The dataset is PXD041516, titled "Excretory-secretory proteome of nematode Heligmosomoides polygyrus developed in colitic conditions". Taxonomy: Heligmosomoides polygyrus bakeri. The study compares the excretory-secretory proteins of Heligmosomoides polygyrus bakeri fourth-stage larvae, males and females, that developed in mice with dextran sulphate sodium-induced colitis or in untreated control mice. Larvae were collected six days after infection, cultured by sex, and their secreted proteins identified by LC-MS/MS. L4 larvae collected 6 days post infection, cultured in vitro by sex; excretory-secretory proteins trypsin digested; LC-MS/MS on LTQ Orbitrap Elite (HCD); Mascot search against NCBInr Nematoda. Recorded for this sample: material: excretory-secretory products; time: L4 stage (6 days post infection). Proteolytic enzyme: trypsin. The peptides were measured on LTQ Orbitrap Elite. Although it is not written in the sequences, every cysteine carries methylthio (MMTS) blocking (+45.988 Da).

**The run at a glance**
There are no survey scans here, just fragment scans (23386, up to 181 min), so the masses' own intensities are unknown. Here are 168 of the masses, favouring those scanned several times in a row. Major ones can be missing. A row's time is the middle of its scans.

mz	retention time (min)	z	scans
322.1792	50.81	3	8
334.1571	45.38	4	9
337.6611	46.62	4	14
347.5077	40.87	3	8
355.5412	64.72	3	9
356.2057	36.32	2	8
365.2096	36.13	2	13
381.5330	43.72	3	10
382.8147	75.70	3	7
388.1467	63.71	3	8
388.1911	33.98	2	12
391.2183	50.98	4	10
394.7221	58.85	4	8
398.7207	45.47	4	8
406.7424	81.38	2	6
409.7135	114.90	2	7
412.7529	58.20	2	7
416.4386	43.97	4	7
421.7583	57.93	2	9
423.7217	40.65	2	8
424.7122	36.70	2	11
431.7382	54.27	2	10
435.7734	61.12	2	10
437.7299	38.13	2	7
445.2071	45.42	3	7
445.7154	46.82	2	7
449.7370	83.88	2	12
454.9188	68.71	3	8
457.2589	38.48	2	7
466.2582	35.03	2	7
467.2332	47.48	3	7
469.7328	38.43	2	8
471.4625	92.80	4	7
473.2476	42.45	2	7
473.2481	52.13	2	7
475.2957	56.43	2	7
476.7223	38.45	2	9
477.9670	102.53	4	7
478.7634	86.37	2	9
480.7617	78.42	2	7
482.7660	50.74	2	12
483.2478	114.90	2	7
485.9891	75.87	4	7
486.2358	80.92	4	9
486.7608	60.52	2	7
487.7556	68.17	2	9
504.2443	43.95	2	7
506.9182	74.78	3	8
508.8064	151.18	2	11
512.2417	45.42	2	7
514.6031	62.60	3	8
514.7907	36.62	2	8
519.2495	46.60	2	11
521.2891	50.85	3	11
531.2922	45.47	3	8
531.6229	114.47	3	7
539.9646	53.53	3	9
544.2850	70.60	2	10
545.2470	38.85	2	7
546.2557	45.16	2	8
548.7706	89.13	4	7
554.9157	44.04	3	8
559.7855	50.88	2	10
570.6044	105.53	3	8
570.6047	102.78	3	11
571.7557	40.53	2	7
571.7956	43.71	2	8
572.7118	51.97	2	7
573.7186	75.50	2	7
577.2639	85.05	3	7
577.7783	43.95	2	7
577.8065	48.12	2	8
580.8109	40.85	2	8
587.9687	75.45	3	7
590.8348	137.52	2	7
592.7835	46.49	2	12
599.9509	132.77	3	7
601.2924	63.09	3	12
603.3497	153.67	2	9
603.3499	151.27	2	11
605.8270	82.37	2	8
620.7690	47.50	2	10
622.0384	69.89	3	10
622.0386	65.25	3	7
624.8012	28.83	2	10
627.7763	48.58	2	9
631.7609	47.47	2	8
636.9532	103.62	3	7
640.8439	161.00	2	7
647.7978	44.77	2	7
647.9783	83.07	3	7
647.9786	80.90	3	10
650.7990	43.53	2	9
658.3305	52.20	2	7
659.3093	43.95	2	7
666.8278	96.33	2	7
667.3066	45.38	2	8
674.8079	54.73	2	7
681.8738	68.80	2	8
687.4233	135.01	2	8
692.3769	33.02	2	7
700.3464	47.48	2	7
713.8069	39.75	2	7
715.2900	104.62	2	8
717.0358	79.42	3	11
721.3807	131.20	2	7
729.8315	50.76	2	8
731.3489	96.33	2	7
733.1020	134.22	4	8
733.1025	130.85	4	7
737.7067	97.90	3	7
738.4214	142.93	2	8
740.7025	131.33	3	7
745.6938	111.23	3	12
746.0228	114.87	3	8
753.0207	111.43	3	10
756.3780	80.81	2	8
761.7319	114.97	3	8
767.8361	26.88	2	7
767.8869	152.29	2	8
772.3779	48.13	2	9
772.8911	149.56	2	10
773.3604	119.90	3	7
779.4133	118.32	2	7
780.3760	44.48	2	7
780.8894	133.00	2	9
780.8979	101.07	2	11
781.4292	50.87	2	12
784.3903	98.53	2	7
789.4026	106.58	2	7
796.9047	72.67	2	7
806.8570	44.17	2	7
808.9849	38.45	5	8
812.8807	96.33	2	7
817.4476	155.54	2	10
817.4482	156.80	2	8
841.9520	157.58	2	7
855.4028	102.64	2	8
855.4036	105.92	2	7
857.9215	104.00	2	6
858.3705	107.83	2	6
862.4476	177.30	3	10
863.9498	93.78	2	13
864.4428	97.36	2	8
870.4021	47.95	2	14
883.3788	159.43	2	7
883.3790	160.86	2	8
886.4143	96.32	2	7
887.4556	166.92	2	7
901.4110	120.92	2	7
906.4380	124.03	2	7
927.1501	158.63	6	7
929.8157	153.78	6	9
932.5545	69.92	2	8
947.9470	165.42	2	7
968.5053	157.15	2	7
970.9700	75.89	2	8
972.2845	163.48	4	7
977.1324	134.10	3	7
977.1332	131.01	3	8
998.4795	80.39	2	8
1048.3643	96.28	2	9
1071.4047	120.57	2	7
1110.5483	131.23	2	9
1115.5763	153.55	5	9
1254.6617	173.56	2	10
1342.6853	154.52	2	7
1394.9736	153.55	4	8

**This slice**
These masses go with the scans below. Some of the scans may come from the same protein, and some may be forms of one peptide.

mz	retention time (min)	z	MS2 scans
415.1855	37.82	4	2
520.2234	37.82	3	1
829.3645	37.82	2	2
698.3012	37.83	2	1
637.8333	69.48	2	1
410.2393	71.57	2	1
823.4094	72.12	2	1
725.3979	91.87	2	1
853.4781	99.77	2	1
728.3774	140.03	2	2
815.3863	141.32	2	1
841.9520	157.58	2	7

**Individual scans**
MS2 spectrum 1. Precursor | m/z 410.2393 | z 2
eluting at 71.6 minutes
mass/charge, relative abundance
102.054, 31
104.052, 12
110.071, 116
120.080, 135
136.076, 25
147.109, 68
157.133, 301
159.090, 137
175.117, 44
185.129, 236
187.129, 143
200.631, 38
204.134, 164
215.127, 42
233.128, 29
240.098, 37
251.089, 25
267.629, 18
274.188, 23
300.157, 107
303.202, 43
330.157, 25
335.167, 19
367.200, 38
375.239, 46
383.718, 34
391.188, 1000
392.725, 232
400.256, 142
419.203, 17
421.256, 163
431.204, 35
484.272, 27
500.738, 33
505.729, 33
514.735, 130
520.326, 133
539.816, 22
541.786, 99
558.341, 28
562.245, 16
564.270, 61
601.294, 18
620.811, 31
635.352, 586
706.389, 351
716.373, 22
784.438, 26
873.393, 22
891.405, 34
Top hit: LADVFVR 99%
From: FAS1 domain-containing protein (HPBE_LOCUS697, A0A183F3F4)
Ion assignments:
* 175.117 = y_1+
* 274.188 = y_2+
* 421.256 = y_3+
* 520.326 = y_4+
* 635.352 = y_5+
* 706.389 = y_6+
* 185.129 = b_2+
* 300.157 = b_3+
* 157.133 = a_2+
* 120.080 = imm. F

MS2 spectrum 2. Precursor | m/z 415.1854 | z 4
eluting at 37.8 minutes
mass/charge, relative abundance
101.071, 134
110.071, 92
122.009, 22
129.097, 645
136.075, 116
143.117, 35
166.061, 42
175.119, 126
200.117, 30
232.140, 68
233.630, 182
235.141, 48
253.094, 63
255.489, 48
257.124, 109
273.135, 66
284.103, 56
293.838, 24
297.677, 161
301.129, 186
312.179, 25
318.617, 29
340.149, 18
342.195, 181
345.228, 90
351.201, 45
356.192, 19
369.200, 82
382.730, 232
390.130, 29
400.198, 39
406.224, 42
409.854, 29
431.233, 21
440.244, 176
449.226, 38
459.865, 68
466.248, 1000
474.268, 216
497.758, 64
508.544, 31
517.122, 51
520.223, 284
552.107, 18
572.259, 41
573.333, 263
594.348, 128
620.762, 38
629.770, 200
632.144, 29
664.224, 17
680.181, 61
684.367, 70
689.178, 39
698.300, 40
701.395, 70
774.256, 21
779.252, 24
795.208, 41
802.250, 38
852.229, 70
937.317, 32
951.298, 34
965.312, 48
Top hit: VYHDCDDGIKPGHR 99%
From: Transthyretin-like family protein (HPBE_LOCUS14155, A0A3P8DR89)
Ion assignments:
* 175.119 = y_1+
* 312.179 = y_2+
* 369.200 = y_3+
* 466.248 = y_4+
* 233.630 = y_4++
* 594.348 = y_5+
* 297.677 = y_5++
* 382.730 = y_7++
* 255.489 = y_7+++
* 440.244 = y_8++
* 497.758 = y_9++
* 572.259 = y_10++
* 629.770 = y_11++
* 698.300 = y_12++
* 520.223 = y_13+++
* 400.198 = b_3+
* 664.224 = b_5+
* 779.252 = b_6+
* 390.130 = b_6++
* 951.298 = b_8+
* 449.226 = y_4-NH3+
* 620.762 = y_11-H2O++
* 235.141 = a_2+
* 253.094 = int(HD)
* 273.135 = int(YH-CO)
* 301.129 = int(YH)
* 517.122 = int(HDCD)
* 110.071 = imm. H
* 136.075 = imm. Y

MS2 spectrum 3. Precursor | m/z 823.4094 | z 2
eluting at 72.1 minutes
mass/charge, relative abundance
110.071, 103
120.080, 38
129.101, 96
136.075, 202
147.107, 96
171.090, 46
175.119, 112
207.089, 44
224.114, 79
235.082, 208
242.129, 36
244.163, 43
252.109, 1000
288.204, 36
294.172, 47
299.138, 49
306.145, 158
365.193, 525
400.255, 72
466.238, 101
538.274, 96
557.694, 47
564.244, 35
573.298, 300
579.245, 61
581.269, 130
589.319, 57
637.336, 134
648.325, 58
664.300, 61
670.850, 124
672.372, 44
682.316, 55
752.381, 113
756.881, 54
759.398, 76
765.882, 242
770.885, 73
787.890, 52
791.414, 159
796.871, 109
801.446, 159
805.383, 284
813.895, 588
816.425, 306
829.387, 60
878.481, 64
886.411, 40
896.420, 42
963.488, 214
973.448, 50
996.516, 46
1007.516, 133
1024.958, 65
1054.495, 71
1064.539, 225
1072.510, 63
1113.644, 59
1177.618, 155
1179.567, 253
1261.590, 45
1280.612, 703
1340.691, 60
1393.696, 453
Top hit: NHLTDTFGSVPETAR with an M+1 precursor 90%
From: Aconitate hydratase (HPBE_LOCUS25747, A0A183GSS8)
Ion assignments:
* 175.119 = y_1+
* 573.298 = y_5+
* 672.372 = y_6+
* 759.398 = y_7+
* 816.425 = y_8+
* 963.488 = y_9+
* 1064.539 = y_10+
* 1179.567 = y_11+
* 1280.612 = y_12+
* 1393.696 = y_13+
* 765.882 = y_14++
* 252.109 = b_2+
* 365.193 = b_3+
* 466.238 = b_4+
* 581.269 = b_5+
* 682.316 = b_6+
* 829.387 = b_7+
* 886.411 = b_8+
* 973.448 = b_9+
* 1072.510 = b_10+
* 756.881 = y_14-H2O++
* 235.082 = b_2-NH3+
* 564.244 = b_5-NH3+
* 664.300 = b_6-H2O+
* 1054.495 = b_10-H2O+
* 224.114 = a_2+
* 813.895 = precursor-H2O++
* 306.145 = int(TFG)
* 110.071 = imm. H
* 120.080 = imm. F

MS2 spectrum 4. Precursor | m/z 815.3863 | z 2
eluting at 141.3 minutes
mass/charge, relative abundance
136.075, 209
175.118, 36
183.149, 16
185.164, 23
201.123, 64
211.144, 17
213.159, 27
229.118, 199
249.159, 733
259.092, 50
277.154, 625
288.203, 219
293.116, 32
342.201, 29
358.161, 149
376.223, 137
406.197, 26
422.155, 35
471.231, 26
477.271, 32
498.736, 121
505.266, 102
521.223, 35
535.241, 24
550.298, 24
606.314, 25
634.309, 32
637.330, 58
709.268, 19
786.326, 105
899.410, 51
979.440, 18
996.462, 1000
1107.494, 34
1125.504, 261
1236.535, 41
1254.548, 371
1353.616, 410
Top hit: YIVEEPLCSFDLR 99%
From: FAS1 domain-containing protein (HPBE_LOCUS697, A0A183F3F4)
Ion assignments:
* 175.118 = y_1+
* 288.203 = y_2+
* 550.298 = y_4+
* 637.330 = y_5+
* 786.326 = y_6+
* 899.410 = y_7+
* 996.462 = y_8+
* 498.736 = y_8++
* 1125.504 = y_9+
* 1254.548 = y_10+
* 1353.616 = y_11+
* 277.154 = b_2+
* 376.223 = b_3+
* 505.266 = b_4+
* 634.309 = b_5+
* 979.440 = y_8-NH3+
* 1107.494 = y_9-H2O+
* 1236.535 = y_10-H2O+
* 249.159 = a_2+
* 477.271 = a_4+
* 606.314 = a_5+
* 183.149 = int(PL-CO)
* 185.164 = int(IV-CO)
* 201.123 = int(VE-CO)
* 211.144 = int(PL)
* 213.159 = int(IV)
* 229.118 = int(VE)
* 259.092 = int(EE)
* 342.201 = int(IVE)
* 358.161 = int(VEE)
* 709.268 = int(PLCSFD)
* 136.075 = imm. Y

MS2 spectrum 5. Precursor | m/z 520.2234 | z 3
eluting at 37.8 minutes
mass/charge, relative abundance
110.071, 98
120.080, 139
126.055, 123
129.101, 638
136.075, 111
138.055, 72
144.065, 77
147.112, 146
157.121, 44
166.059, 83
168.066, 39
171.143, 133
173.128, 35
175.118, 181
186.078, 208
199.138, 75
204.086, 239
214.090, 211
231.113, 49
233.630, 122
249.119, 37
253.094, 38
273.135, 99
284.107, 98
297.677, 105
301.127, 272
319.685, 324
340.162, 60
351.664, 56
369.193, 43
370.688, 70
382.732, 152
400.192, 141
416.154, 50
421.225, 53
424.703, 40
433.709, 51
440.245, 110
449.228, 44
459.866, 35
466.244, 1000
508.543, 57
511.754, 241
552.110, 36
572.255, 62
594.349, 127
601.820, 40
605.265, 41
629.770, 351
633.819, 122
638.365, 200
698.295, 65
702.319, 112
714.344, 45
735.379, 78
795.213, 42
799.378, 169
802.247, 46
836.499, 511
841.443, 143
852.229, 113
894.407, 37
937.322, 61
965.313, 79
Against scan 2, this peptide measures about 99.06 Da lighter. Shared peaks include that scan's y_4++, y_5+, y_5++, y_7++, y_8++, y_10++, y_11++ and y_12++. Moved by the same mass: that scan's b_3+ to 301.127 (b_2+ here), b_8+ to 852.229 (b_7+ here).
Top hit: YHDCDDGIKPGHR 99%
From: Transthyretin-like family protein (HPBE_LOCUS14155, A0A3P8DR89)
Ion assignments:
* 175.118 = y_1+
* 369.193 = y_3+
* 466.244 = y_4+
* 233.630 = y_4++
* 594.349 = y_5+
* 297.677 = y_5++
* 382.732 = y_7++
* 440.245 = y_8++
* 572.255 = y_10++
* 629.770 = y_11++
* 698.295 = y_12++
* 301.127 = b_2+
* 416.154 = b_3+
* 795.213 = b_6+
* 852.229 = b_7+
* 965.313 = b_8+
* 449.228 = y_4-NH3+
* 273.135 = a_2+
* 937.322 = a_8+
* 110.071 = imm. H
* 136.075 = imm. Y

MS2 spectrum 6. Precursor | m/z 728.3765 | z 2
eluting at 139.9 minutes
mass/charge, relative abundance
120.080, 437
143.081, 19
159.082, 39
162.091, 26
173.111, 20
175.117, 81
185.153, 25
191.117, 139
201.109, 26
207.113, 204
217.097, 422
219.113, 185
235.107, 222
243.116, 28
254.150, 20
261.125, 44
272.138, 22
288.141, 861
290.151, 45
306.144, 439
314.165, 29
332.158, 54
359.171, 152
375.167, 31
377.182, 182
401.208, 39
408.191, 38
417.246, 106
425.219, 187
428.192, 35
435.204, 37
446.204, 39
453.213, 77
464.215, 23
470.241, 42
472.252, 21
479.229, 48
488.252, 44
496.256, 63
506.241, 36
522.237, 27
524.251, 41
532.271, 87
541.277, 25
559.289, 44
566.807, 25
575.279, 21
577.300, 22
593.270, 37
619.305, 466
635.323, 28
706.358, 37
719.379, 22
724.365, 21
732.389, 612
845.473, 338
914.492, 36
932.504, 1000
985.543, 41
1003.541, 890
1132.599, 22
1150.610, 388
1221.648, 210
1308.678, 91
Top hit: FSAFASLLSDELR 99%
From: FAS1 domain-containing protein (HPBE_LOCUS697, A0A183F3F4)
Ion assignments:
* 175.117 = y_1+
* 417.246 = y_3+
* 532.271 = y_4+
* 619.305 = y_5+
* 732.389 = y_6+
* 845.473 = y_7+
* 932.504 = y_8+
* 1003.541 = y_9+
* 1150.610 = y_10+
* 1221.648 = y_11+
* 1308.678 = y_12+
* 235.107 = b_2+
* 306.144 = b_3+
* 453.213 = b_4+
* 524.251 = b_5+
* 724.365 = b_7+
* 914.492 = y_8-H2O+
* 1132.599 = y_10-H2O+
* 566.807 = y_10-H2O++
* 217.097 = b_2-H2O+
* 435.204 = b_4-H2O+
* 506.241 = b_5-H2O+
* 593.270 = b_6-H2O+
* 706.358 = b_7-H2O+
* 207.113 = a_2+
* 425.219 = a_4+
* 496.256 = a_5+
* 719.379 = precursor-H2O++
* 191.117 = int(AF-CO)
* 219.113 = int(AF)
* 290.151 = int(AFA)
* 377.182 = int(SAFA)
* 120.080 = imm. F

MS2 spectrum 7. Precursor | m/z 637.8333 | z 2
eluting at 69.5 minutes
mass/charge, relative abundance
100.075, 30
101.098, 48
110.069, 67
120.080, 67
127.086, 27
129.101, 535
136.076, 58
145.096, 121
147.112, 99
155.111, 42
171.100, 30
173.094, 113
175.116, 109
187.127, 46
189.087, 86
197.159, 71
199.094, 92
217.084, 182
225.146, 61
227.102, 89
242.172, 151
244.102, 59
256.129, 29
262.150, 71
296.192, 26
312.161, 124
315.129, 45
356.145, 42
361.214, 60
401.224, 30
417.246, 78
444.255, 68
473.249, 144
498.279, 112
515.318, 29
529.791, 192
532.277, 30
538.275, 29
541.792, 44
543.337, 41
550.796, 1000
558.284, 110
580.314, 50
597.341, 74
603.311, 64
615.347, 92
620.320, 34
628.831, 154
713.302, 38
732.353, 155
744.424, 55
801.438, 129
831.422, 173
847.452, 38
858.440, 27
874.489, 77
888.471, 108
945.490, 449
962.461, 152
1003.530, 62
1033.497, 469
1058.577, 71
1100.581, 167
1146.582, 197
Top hit: DTIGSGFVHVSR 90%
From: FAS1 domain-containing protein (HPBE_LOCUS697, A0A183F3F4)
Ion assignments:
* 175.116 = y_1+
* 262.150 = y_2+
* 498.279 = y_4+
* 597.341 = y_5+
* 744.424 = y_6+
* 801.438 = y_7+
* 401.224 = y_7++
* 888.471 = y_8+
* 945.490 = y_9+
* 473.249 = y_9++
* 1058.577 = y_10+
* 529.791 = y_10++
* 580.314 = y_11++
* 217.084 = b_2+
* 189.087 = a_2+
* 110.069 = imm. H
* 120.080 = imm. F

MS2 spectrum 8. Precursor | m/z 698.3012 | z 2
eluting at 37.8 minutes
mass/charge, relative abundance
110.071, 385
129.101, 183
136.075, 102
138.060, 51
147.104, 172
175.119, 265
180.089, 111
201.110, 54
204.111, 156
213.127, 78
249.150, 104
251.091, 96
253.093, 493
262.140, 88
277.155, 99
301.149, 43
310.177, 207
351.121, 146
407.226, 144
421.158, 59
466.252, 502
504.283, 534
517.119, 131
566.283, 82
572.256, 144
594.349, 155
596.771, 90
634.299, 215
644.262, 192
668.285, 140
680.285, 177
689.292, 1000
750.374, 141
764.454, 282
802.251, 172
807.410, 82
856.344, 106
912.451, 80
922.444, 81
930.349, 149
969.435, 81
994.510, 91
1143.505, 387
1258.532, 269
Compared with scan 5, this peptide measures about 163.06 Da lighter. Recurring here: scan 5's y_1+, y_4+, y_5+ and y_10++. Moved by the same mass: scan 5's b_3+ to 253.093 (b_2+ here), b_8+ to 802.251 (b_7+ here).
Top hit: HDCDDGIKPGHR 99%
From: Transthyretin-like family protein (HPBE_LOCUS14155, A0A3P8DR89)
Ion assignments:
* 175.119 = y_1+
* 466.252 = y_4+
* 594.349 = y_5+
* 764.454 = y_7+
* 994.510 = y_9+
* 1143.505 = y_10+
* 572.256 = y_10++
* 1258.532 = y_11+
* 253.093 = b_2+
* 517.119 = b_4+
* 802.251 = b_7+
* 930.349 = b_8+
* 689.292 = precursor-H2O++
* 110.071 = imm. H

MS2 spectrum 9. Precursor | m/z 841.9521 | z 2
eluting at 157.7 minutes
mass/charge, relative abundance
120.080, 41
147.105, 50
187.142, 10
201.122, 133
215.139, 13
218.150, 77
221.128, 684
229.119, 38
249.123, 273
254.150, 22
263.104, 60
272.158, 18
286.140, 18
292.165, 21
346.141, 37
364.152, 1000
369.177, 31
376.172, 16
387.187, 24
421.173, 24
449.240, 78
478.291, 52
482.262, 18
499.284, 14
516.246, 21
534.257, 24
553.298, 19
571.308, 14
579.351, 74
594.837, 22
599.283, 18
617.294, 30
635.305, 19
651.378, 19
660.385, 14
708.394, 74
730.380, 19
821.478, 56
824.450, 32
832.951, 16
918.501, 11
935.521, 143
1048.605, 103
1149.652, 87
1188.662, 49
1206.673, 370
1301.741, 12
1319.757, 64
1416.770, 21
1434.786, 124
Top hit: TFDIGTLNLETIFAK 99%
From: Transthyretin-like family protein (HPBE_LOCUS14155, A0A3P8DR89)
Ion assignments:
* 218.150 = y_2+
* 579.351 = y_5+
* 708.394 = y_6+
* 821.478 = y_7+
* 935.521 = y_8+
* 1048.605 = y_9+
* 1149.652 = y_10+
* 1206.673 = y_11+
* 1319.757 = y_12+
* 660.385 = y_12++
* 1434.786 = y_13+
* 249.123 = b_2+
* 364.152 = b_3+
* 534.257 = b_5+
* 635.305 = b_6+
* 201.122 = y_2-NH3+
* 918.501 = y_8-NH3+
* 1188.662 = y_11-H2O+
* 594.837 = y_11-H2O++
* 1301.741 = y_12-H2O+
* 651.378 = y_12-H2O++
* 1416.770 = y_13-H2O+
* 346.141 = b_3-H2O+
* 516.246 = b_5-H2O+
* 617.294 = b_6-H2O+
* 730.380 = b_7-H2O+
* 221.128 = a_2+
* 832.951 = precursor-H2O++
* 215.139 = int(TL)
* 229.119 = int(DI)
* 254.150 = int(IGT-H2O)
* 263.104 = int(FD)
* 272.158 = int(IGT)
* 286.140 = int(DIG)
* 387.187 = int(DIGT)
* 120.080 = imm. F

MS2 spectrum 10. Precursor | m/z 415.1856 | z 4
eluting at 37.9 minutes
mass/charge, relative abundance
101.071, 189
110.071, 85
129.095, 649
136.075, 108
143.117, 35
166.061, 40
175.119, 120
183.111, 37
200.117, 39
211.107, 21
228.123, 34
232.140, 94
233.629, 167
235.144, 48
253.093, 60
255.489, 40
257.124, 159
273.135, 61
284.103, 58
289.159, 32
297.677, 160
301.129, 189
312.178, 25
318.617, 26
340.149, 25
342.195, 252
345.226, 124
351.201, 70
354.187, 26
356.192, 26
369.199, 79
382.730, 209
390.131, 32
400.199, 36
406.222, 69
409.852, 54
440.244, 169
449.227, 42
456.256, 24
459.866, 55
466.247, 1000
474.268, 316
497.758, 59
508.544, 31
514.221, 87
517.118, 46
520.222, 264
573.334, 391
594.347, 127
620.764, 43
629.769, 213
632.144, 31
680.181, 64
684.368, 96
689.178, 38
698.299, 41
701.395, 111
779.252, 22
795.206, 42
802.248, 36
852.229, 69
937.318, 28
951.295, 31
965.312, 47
The same precursor as scan 2 and at about the same time. Recurring here: that scan's y_5++, y_7++, y_7+++, y_8++, y_9++, y_11++, y_12++ and y_13+++.
Top hit: VYHDCDDGIKPGHR 99%
From: Transthyretin-like family protein (HPBE_LOCUS14155, A0A3P8DR89)
Ion assignments:
* 175.119 = y_1+
* 312.178 = y_2+
* 369.199 = y_3+
* 233.629 = y_4++
* 594.347 = y_5+
* 297.677 = y_5++
* 382.730 = y_7++
* 255.489 = y_7+++
* 440.244 = y_8++
* 497.758 = y_9++
* 629.769 = y_11++
* 698.299 = y_12++
* 520.222 = y_13+++
* 400.199 = b_3+
* 779.252 = b_6+
* 390.131 = b_6++
* 951.295 = b_8+
* 449.227 = y_4-NH3+
* 620.764 = y_11-H2O++
* 235.144 = a_2+
* 253.093 = int(HD)
* 273.135 = int(YH-CO)
* 301.129 = int(YH)
* 517.118 = int(HDCD)
* 110.071 = imm. H
* 136.075 = imm. Y

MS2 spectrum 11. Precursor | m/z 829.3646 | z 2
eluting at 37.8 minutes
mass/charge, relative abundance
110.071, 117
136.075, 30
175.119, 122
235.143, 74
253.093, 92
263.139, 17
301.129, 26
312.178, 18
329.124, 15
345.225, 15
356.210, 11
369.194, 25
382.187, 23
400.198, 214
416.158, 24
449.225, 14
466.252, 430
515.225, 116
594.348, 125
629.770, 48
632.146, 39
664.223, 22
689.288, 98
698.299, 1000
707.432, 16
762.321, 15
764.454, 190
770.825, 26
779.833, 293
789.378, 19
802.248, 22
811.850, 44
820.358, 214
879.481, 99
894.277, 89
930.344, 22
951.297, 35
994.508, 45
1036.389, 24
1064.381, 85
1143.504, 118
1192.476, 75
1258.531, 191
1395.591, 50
The same neutral mass as scan 10, at another charge and at about the same time. Recurring here: that scan's b_3+, b_8+, y_1+, y_2+, y_5+, y_11++ and y_12++.
Top hit: VYHDCDDGIKPGHR 99%
From: Transthyretin-like family protein (HPBE_LOCUS14155, A0A3P8DR89)
Ion assignments:
* 175.119 = y_1+
* 312.178 = y_2+
* 466.252 = y_4+
* 594.348 = y_5+
* 707.432 = y_6+
* 764.454 = y_7+
* 879.481 = y_8+
* 994.508 = y_9+
* 1143.504 = y_10+
* 1258.531 = y_11+
* 629.770 = y_11++
* 1395.591 = y_12+
* 698.299 = y_12++
* 779.833 = y_13++
* 263.139 = b_2+
* 400.198 = b_3+
* 515.225 = b_4+
* 664.223 = b_5+
* 894.277 = b_7+
* 951.297 = b_8+
* 1064.381 = b_9+
* 1192.476 = b_10+
* 449.225 = y_4-NH3+
* 689.288 = y_12-H2O++
* 770.825 = y_13-H2O++
* 382.187 = b_3-H2O+
* 235.143 = a_2+
* 1036.389 = a_9+
* 820.358 = precursor-H2O++
* 253.093 = int(HD)
* 301.129 = int(YH)
* 416.158 = int(YHD)
* 110.071 = imm. H
* 136.075 = imm. Y

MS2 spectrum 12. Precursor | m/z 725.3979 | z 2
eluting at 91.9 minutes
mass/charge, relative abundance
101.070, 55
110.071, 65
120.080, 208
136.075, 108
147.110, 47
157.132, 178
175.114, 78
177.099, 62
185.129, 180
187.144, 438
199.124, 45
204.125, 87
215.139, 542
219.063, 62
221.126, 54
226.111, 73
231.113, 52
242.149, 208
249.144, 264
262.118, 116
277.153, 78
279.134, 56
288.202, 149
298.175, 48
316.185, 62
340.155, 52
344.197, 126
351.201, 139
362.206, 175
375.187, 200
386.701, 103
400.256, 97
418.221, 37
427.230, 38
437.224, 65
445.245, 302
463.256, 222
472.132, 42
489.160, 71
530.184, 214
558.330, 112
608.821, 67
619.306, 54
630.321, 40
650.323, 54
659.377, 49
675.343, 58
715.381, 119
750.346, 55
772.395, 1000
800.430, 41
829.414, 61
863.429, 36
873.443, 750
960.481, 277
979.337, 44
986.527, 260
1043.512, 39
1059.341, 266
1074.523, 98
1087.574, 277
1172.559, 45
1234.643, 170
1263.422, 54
Top hit: TLFTITPGSEQVR with an M+1 precursor 90%
From: Aconitate hydratase (HPBE_LOCUS25747, A0A183GSS8)
Ion assignments:
* 675.343 = y_6+
* 772.395 = y_7+
* 386.701 = y_7++
* 873.443 = y_8+
* 437.224 = y_8++
* 986.527 = y_9+
* 1087.574 = y_10+
* 1234.643 = y_11+
* 215.139 = b_2+
* 362.206 = b_3+
* 463.256 = b_4+
* 608.821 = y_11-H2O++
* 344.197 = b_3-H2O+
* 445.245 = b_4-H2O+
* 558.330 = b_5-H2O+
* 659.377 = b_6-H2O+
* 187.144 = a_2+
* 298.175 = int(TIT-H2O)
* 316.185 = int(TIT)
* 101.070 = imm. Q
* 120.080 = imm. F

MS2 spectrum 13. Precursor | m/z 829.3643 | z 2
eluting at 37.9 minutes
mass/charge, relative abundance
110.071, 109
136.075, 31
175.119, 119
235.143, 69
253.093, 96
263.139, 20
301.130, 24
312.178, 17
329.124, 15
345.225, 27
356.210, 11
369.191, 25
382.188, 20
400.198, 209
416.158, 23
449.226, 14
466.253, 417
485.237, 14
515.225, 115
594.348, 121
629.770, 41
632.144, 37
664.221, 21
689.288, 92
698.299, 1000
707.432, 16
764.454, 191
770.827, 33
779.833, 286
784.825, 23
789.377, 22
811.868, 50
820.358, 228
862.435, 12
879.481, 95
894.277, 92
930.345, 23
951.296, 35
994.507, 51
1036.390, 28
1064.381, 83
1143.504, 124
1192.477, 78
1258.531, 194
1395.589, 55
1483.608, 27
The same precursor as scan 11 and at about the same time. Recurring here: that scan's y_8+, y_9+, y_10+, y_11+, y_11++, y_12+, y_12++ and y_13++.
Top hit: VYHDCDDGIKPGHR 99%
From: Transthyretin-like family protein (HPBE_LOCUS14155, A0A3P8DR89)
Ion assignments:
* 175.119 = y_1+
* 312.178 = y_2+
* 466.253 = y_4+
* 594.348 = y_5+
* 707.432 = y_6+
* 764.454 = y_7+
* 879.481 = y_8+
* 994.507 = y_9+
* 1143.504 = y_10+
* 1258.531 = y_11+
* 629.770 = y_11++
* 1395.589 = y_12+
* 698.299 = y_12++
* 779.833 = y_13++
* 263.139 = b_2+
* 400.198 = b_3+
* 515.225 = b_4+
* 664.221 = b_5+
* 894.277 = b_7+
* 951.296 = b_8+
* 1064.381 = b_9+
* 1192.477 = b_10+
* 1483.608 = b_13+
* 449.226 = y_4-NH3+
* 689.288 = y_12-H2O++
* 770.827 = y_13-H2O++
* 382.188 = b_3-H2O+
* 235.143 = a_2+
* 1036.390 = a_9+
* 820.358 = precursor-H2O++
* 253.093 = int(HD)
* 301.130 = int(YH)
* 416.158 = int(YHD)
* 110.071 = imm. H
* 136.075 = imm. Y

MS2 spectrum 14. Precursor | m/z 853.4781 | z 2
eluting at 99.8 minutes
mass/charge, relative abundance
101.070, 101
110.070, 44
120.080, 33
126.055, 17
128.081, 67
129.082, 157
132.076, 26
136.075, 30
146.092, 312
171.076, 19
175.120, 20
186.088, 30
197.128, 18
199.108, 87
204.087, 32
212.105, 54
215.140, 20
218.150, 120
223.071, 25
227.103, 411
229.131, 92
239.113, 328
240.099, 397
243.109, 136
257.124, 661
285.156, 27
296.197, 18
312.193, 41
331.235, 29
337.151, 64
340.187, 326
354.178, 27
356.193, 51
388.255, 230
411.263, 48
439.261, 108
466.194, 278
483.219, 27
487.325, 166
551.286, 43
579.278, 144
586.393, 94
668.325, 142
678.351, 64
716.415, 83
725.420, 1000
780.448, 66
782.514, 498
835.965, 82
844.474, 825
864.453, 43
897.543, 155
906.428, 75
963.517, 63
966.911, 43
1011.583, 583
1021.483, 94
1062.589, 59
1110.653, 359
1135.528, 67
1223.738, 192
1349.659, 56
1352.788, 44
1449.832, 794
Top hit: QQPELVNDPVVVGLAK 99%
From: Aldo_ket_red domain-containing protein (HPBE_LOCUS17381, A0A183G6P1)
Ion assignments:
* 218.150 = y_2+
* 331.235 = y_3+
* 388.255 = y_4+
* 487.325 = y_5+
* 586.393 = y_6+
* 782.514 = y_8+
* 897.543 = y_9+
* 1011.583 = y_10+
* 1110.653 = y_11+
* 1223.738 = y_12+
* 1352.788 = y_13+
* 1449.832 = y_14+
* 725.420 = y_14++
* 257.124 = b_2+
* 354.178 = b_3+
* 483.219 = b_4+
* 716.415 = y_14-H2O++
* 780.448 = y_15-H2O++
* 239.113 = b_2-H2O+
* 240.099 = b_2-NH3+
* 337.151 = b_3-NH3+
* 466.194 = b_4-NH3+
* 579.278 = b_5-NH3+
* 678.351 = b_6-NH3+
* 906.428 = b_8-H2O+
* 101.070 = a_1+
* 229.131 = a_2+
* 844.474 = precursor-H2O++
* 197.128 = int(PV)
* 199.108 = int(PE-CO)
* 227.103 = int(PE)
* 296.197 = int(PVV)
* 340.187 = int(PEL)
* 668.325 = int(PELVND)

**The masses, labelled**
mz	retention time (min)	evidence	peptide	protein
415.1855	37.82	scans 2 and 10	VYHDCDDGIKPGHR	Transthyretin-like family protein (A0A3P8DR89)
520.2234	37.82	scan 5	YHDCDDGIKPGHR	Transthyretin-like family protein (A0A3P8DR89)
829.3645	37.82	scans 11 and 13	VYHDCDDGIKPGHR	Transthyretin-like family protein (A0A3P8DR89)
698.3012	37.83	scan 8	HDCDDGIKPGHR	Transthyretin-like family protein (A0A3P8DR89)
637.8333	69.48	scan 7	DTIGSGFVHVSR	FAS1 domain-containing protein (A0A183F3F4)
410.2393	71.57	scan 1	LADVFVR	FAS1 domain-containing protein (A0A183F3F4)
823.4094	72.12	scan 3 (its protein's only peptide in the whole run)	NHLTDTFGSVPETAR with an M+1 precursor	Aconitate hydratase (A0A183GSS8) (rests on one peptide)
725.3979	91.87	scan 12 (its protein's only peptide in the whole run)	TLFTITPGSEQVR with an M+1 precursor	Aconitate hydratase (A0A183GSS8) (rests on one peptide)
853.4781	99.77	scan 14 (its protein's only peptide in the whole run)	QQPELVNDPVVVGLAK	Aldo_ket_red domain-containing protein (A0A183G6P1) (rests on one peptide)
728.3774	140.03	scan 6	FSAFASLLSDELR	FAS1 domain-containing protein (A0A183F3F4)
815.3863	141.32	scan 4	YIVEEPLCSFDLR	FAS1 domain-containing protein (A0A183F3F4)
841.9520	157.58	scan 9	TFDIGTLNLETIFAK	Transthyretin-like family protein (A0A3P8DR89)

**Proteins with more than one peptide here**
- Scans 1, 4, 6 and 7: 4 peptides of FAS1 domain-containing protein (HPBE_LOCUS697, A0A183F3F4). These scans cover residues 68-79, 312-324, 620-626 and 628-640 of its 718 residues.
- Scans 2, 5, 8, 9, 10, 11 and 13: 4 peptides of Transthyretin-like family protein (HPBE_LOCUS14155, A0A3P8DR89). These scans cover residues 84-97 and 117-131 of its 148 residues.
- Scans 3 and 12: 2 peptides of Aconitate hydratase (HPBE_LOCUS25747, A0A183GSS8). These scans cover residues 21-33 and 240-254 of its 388 residues.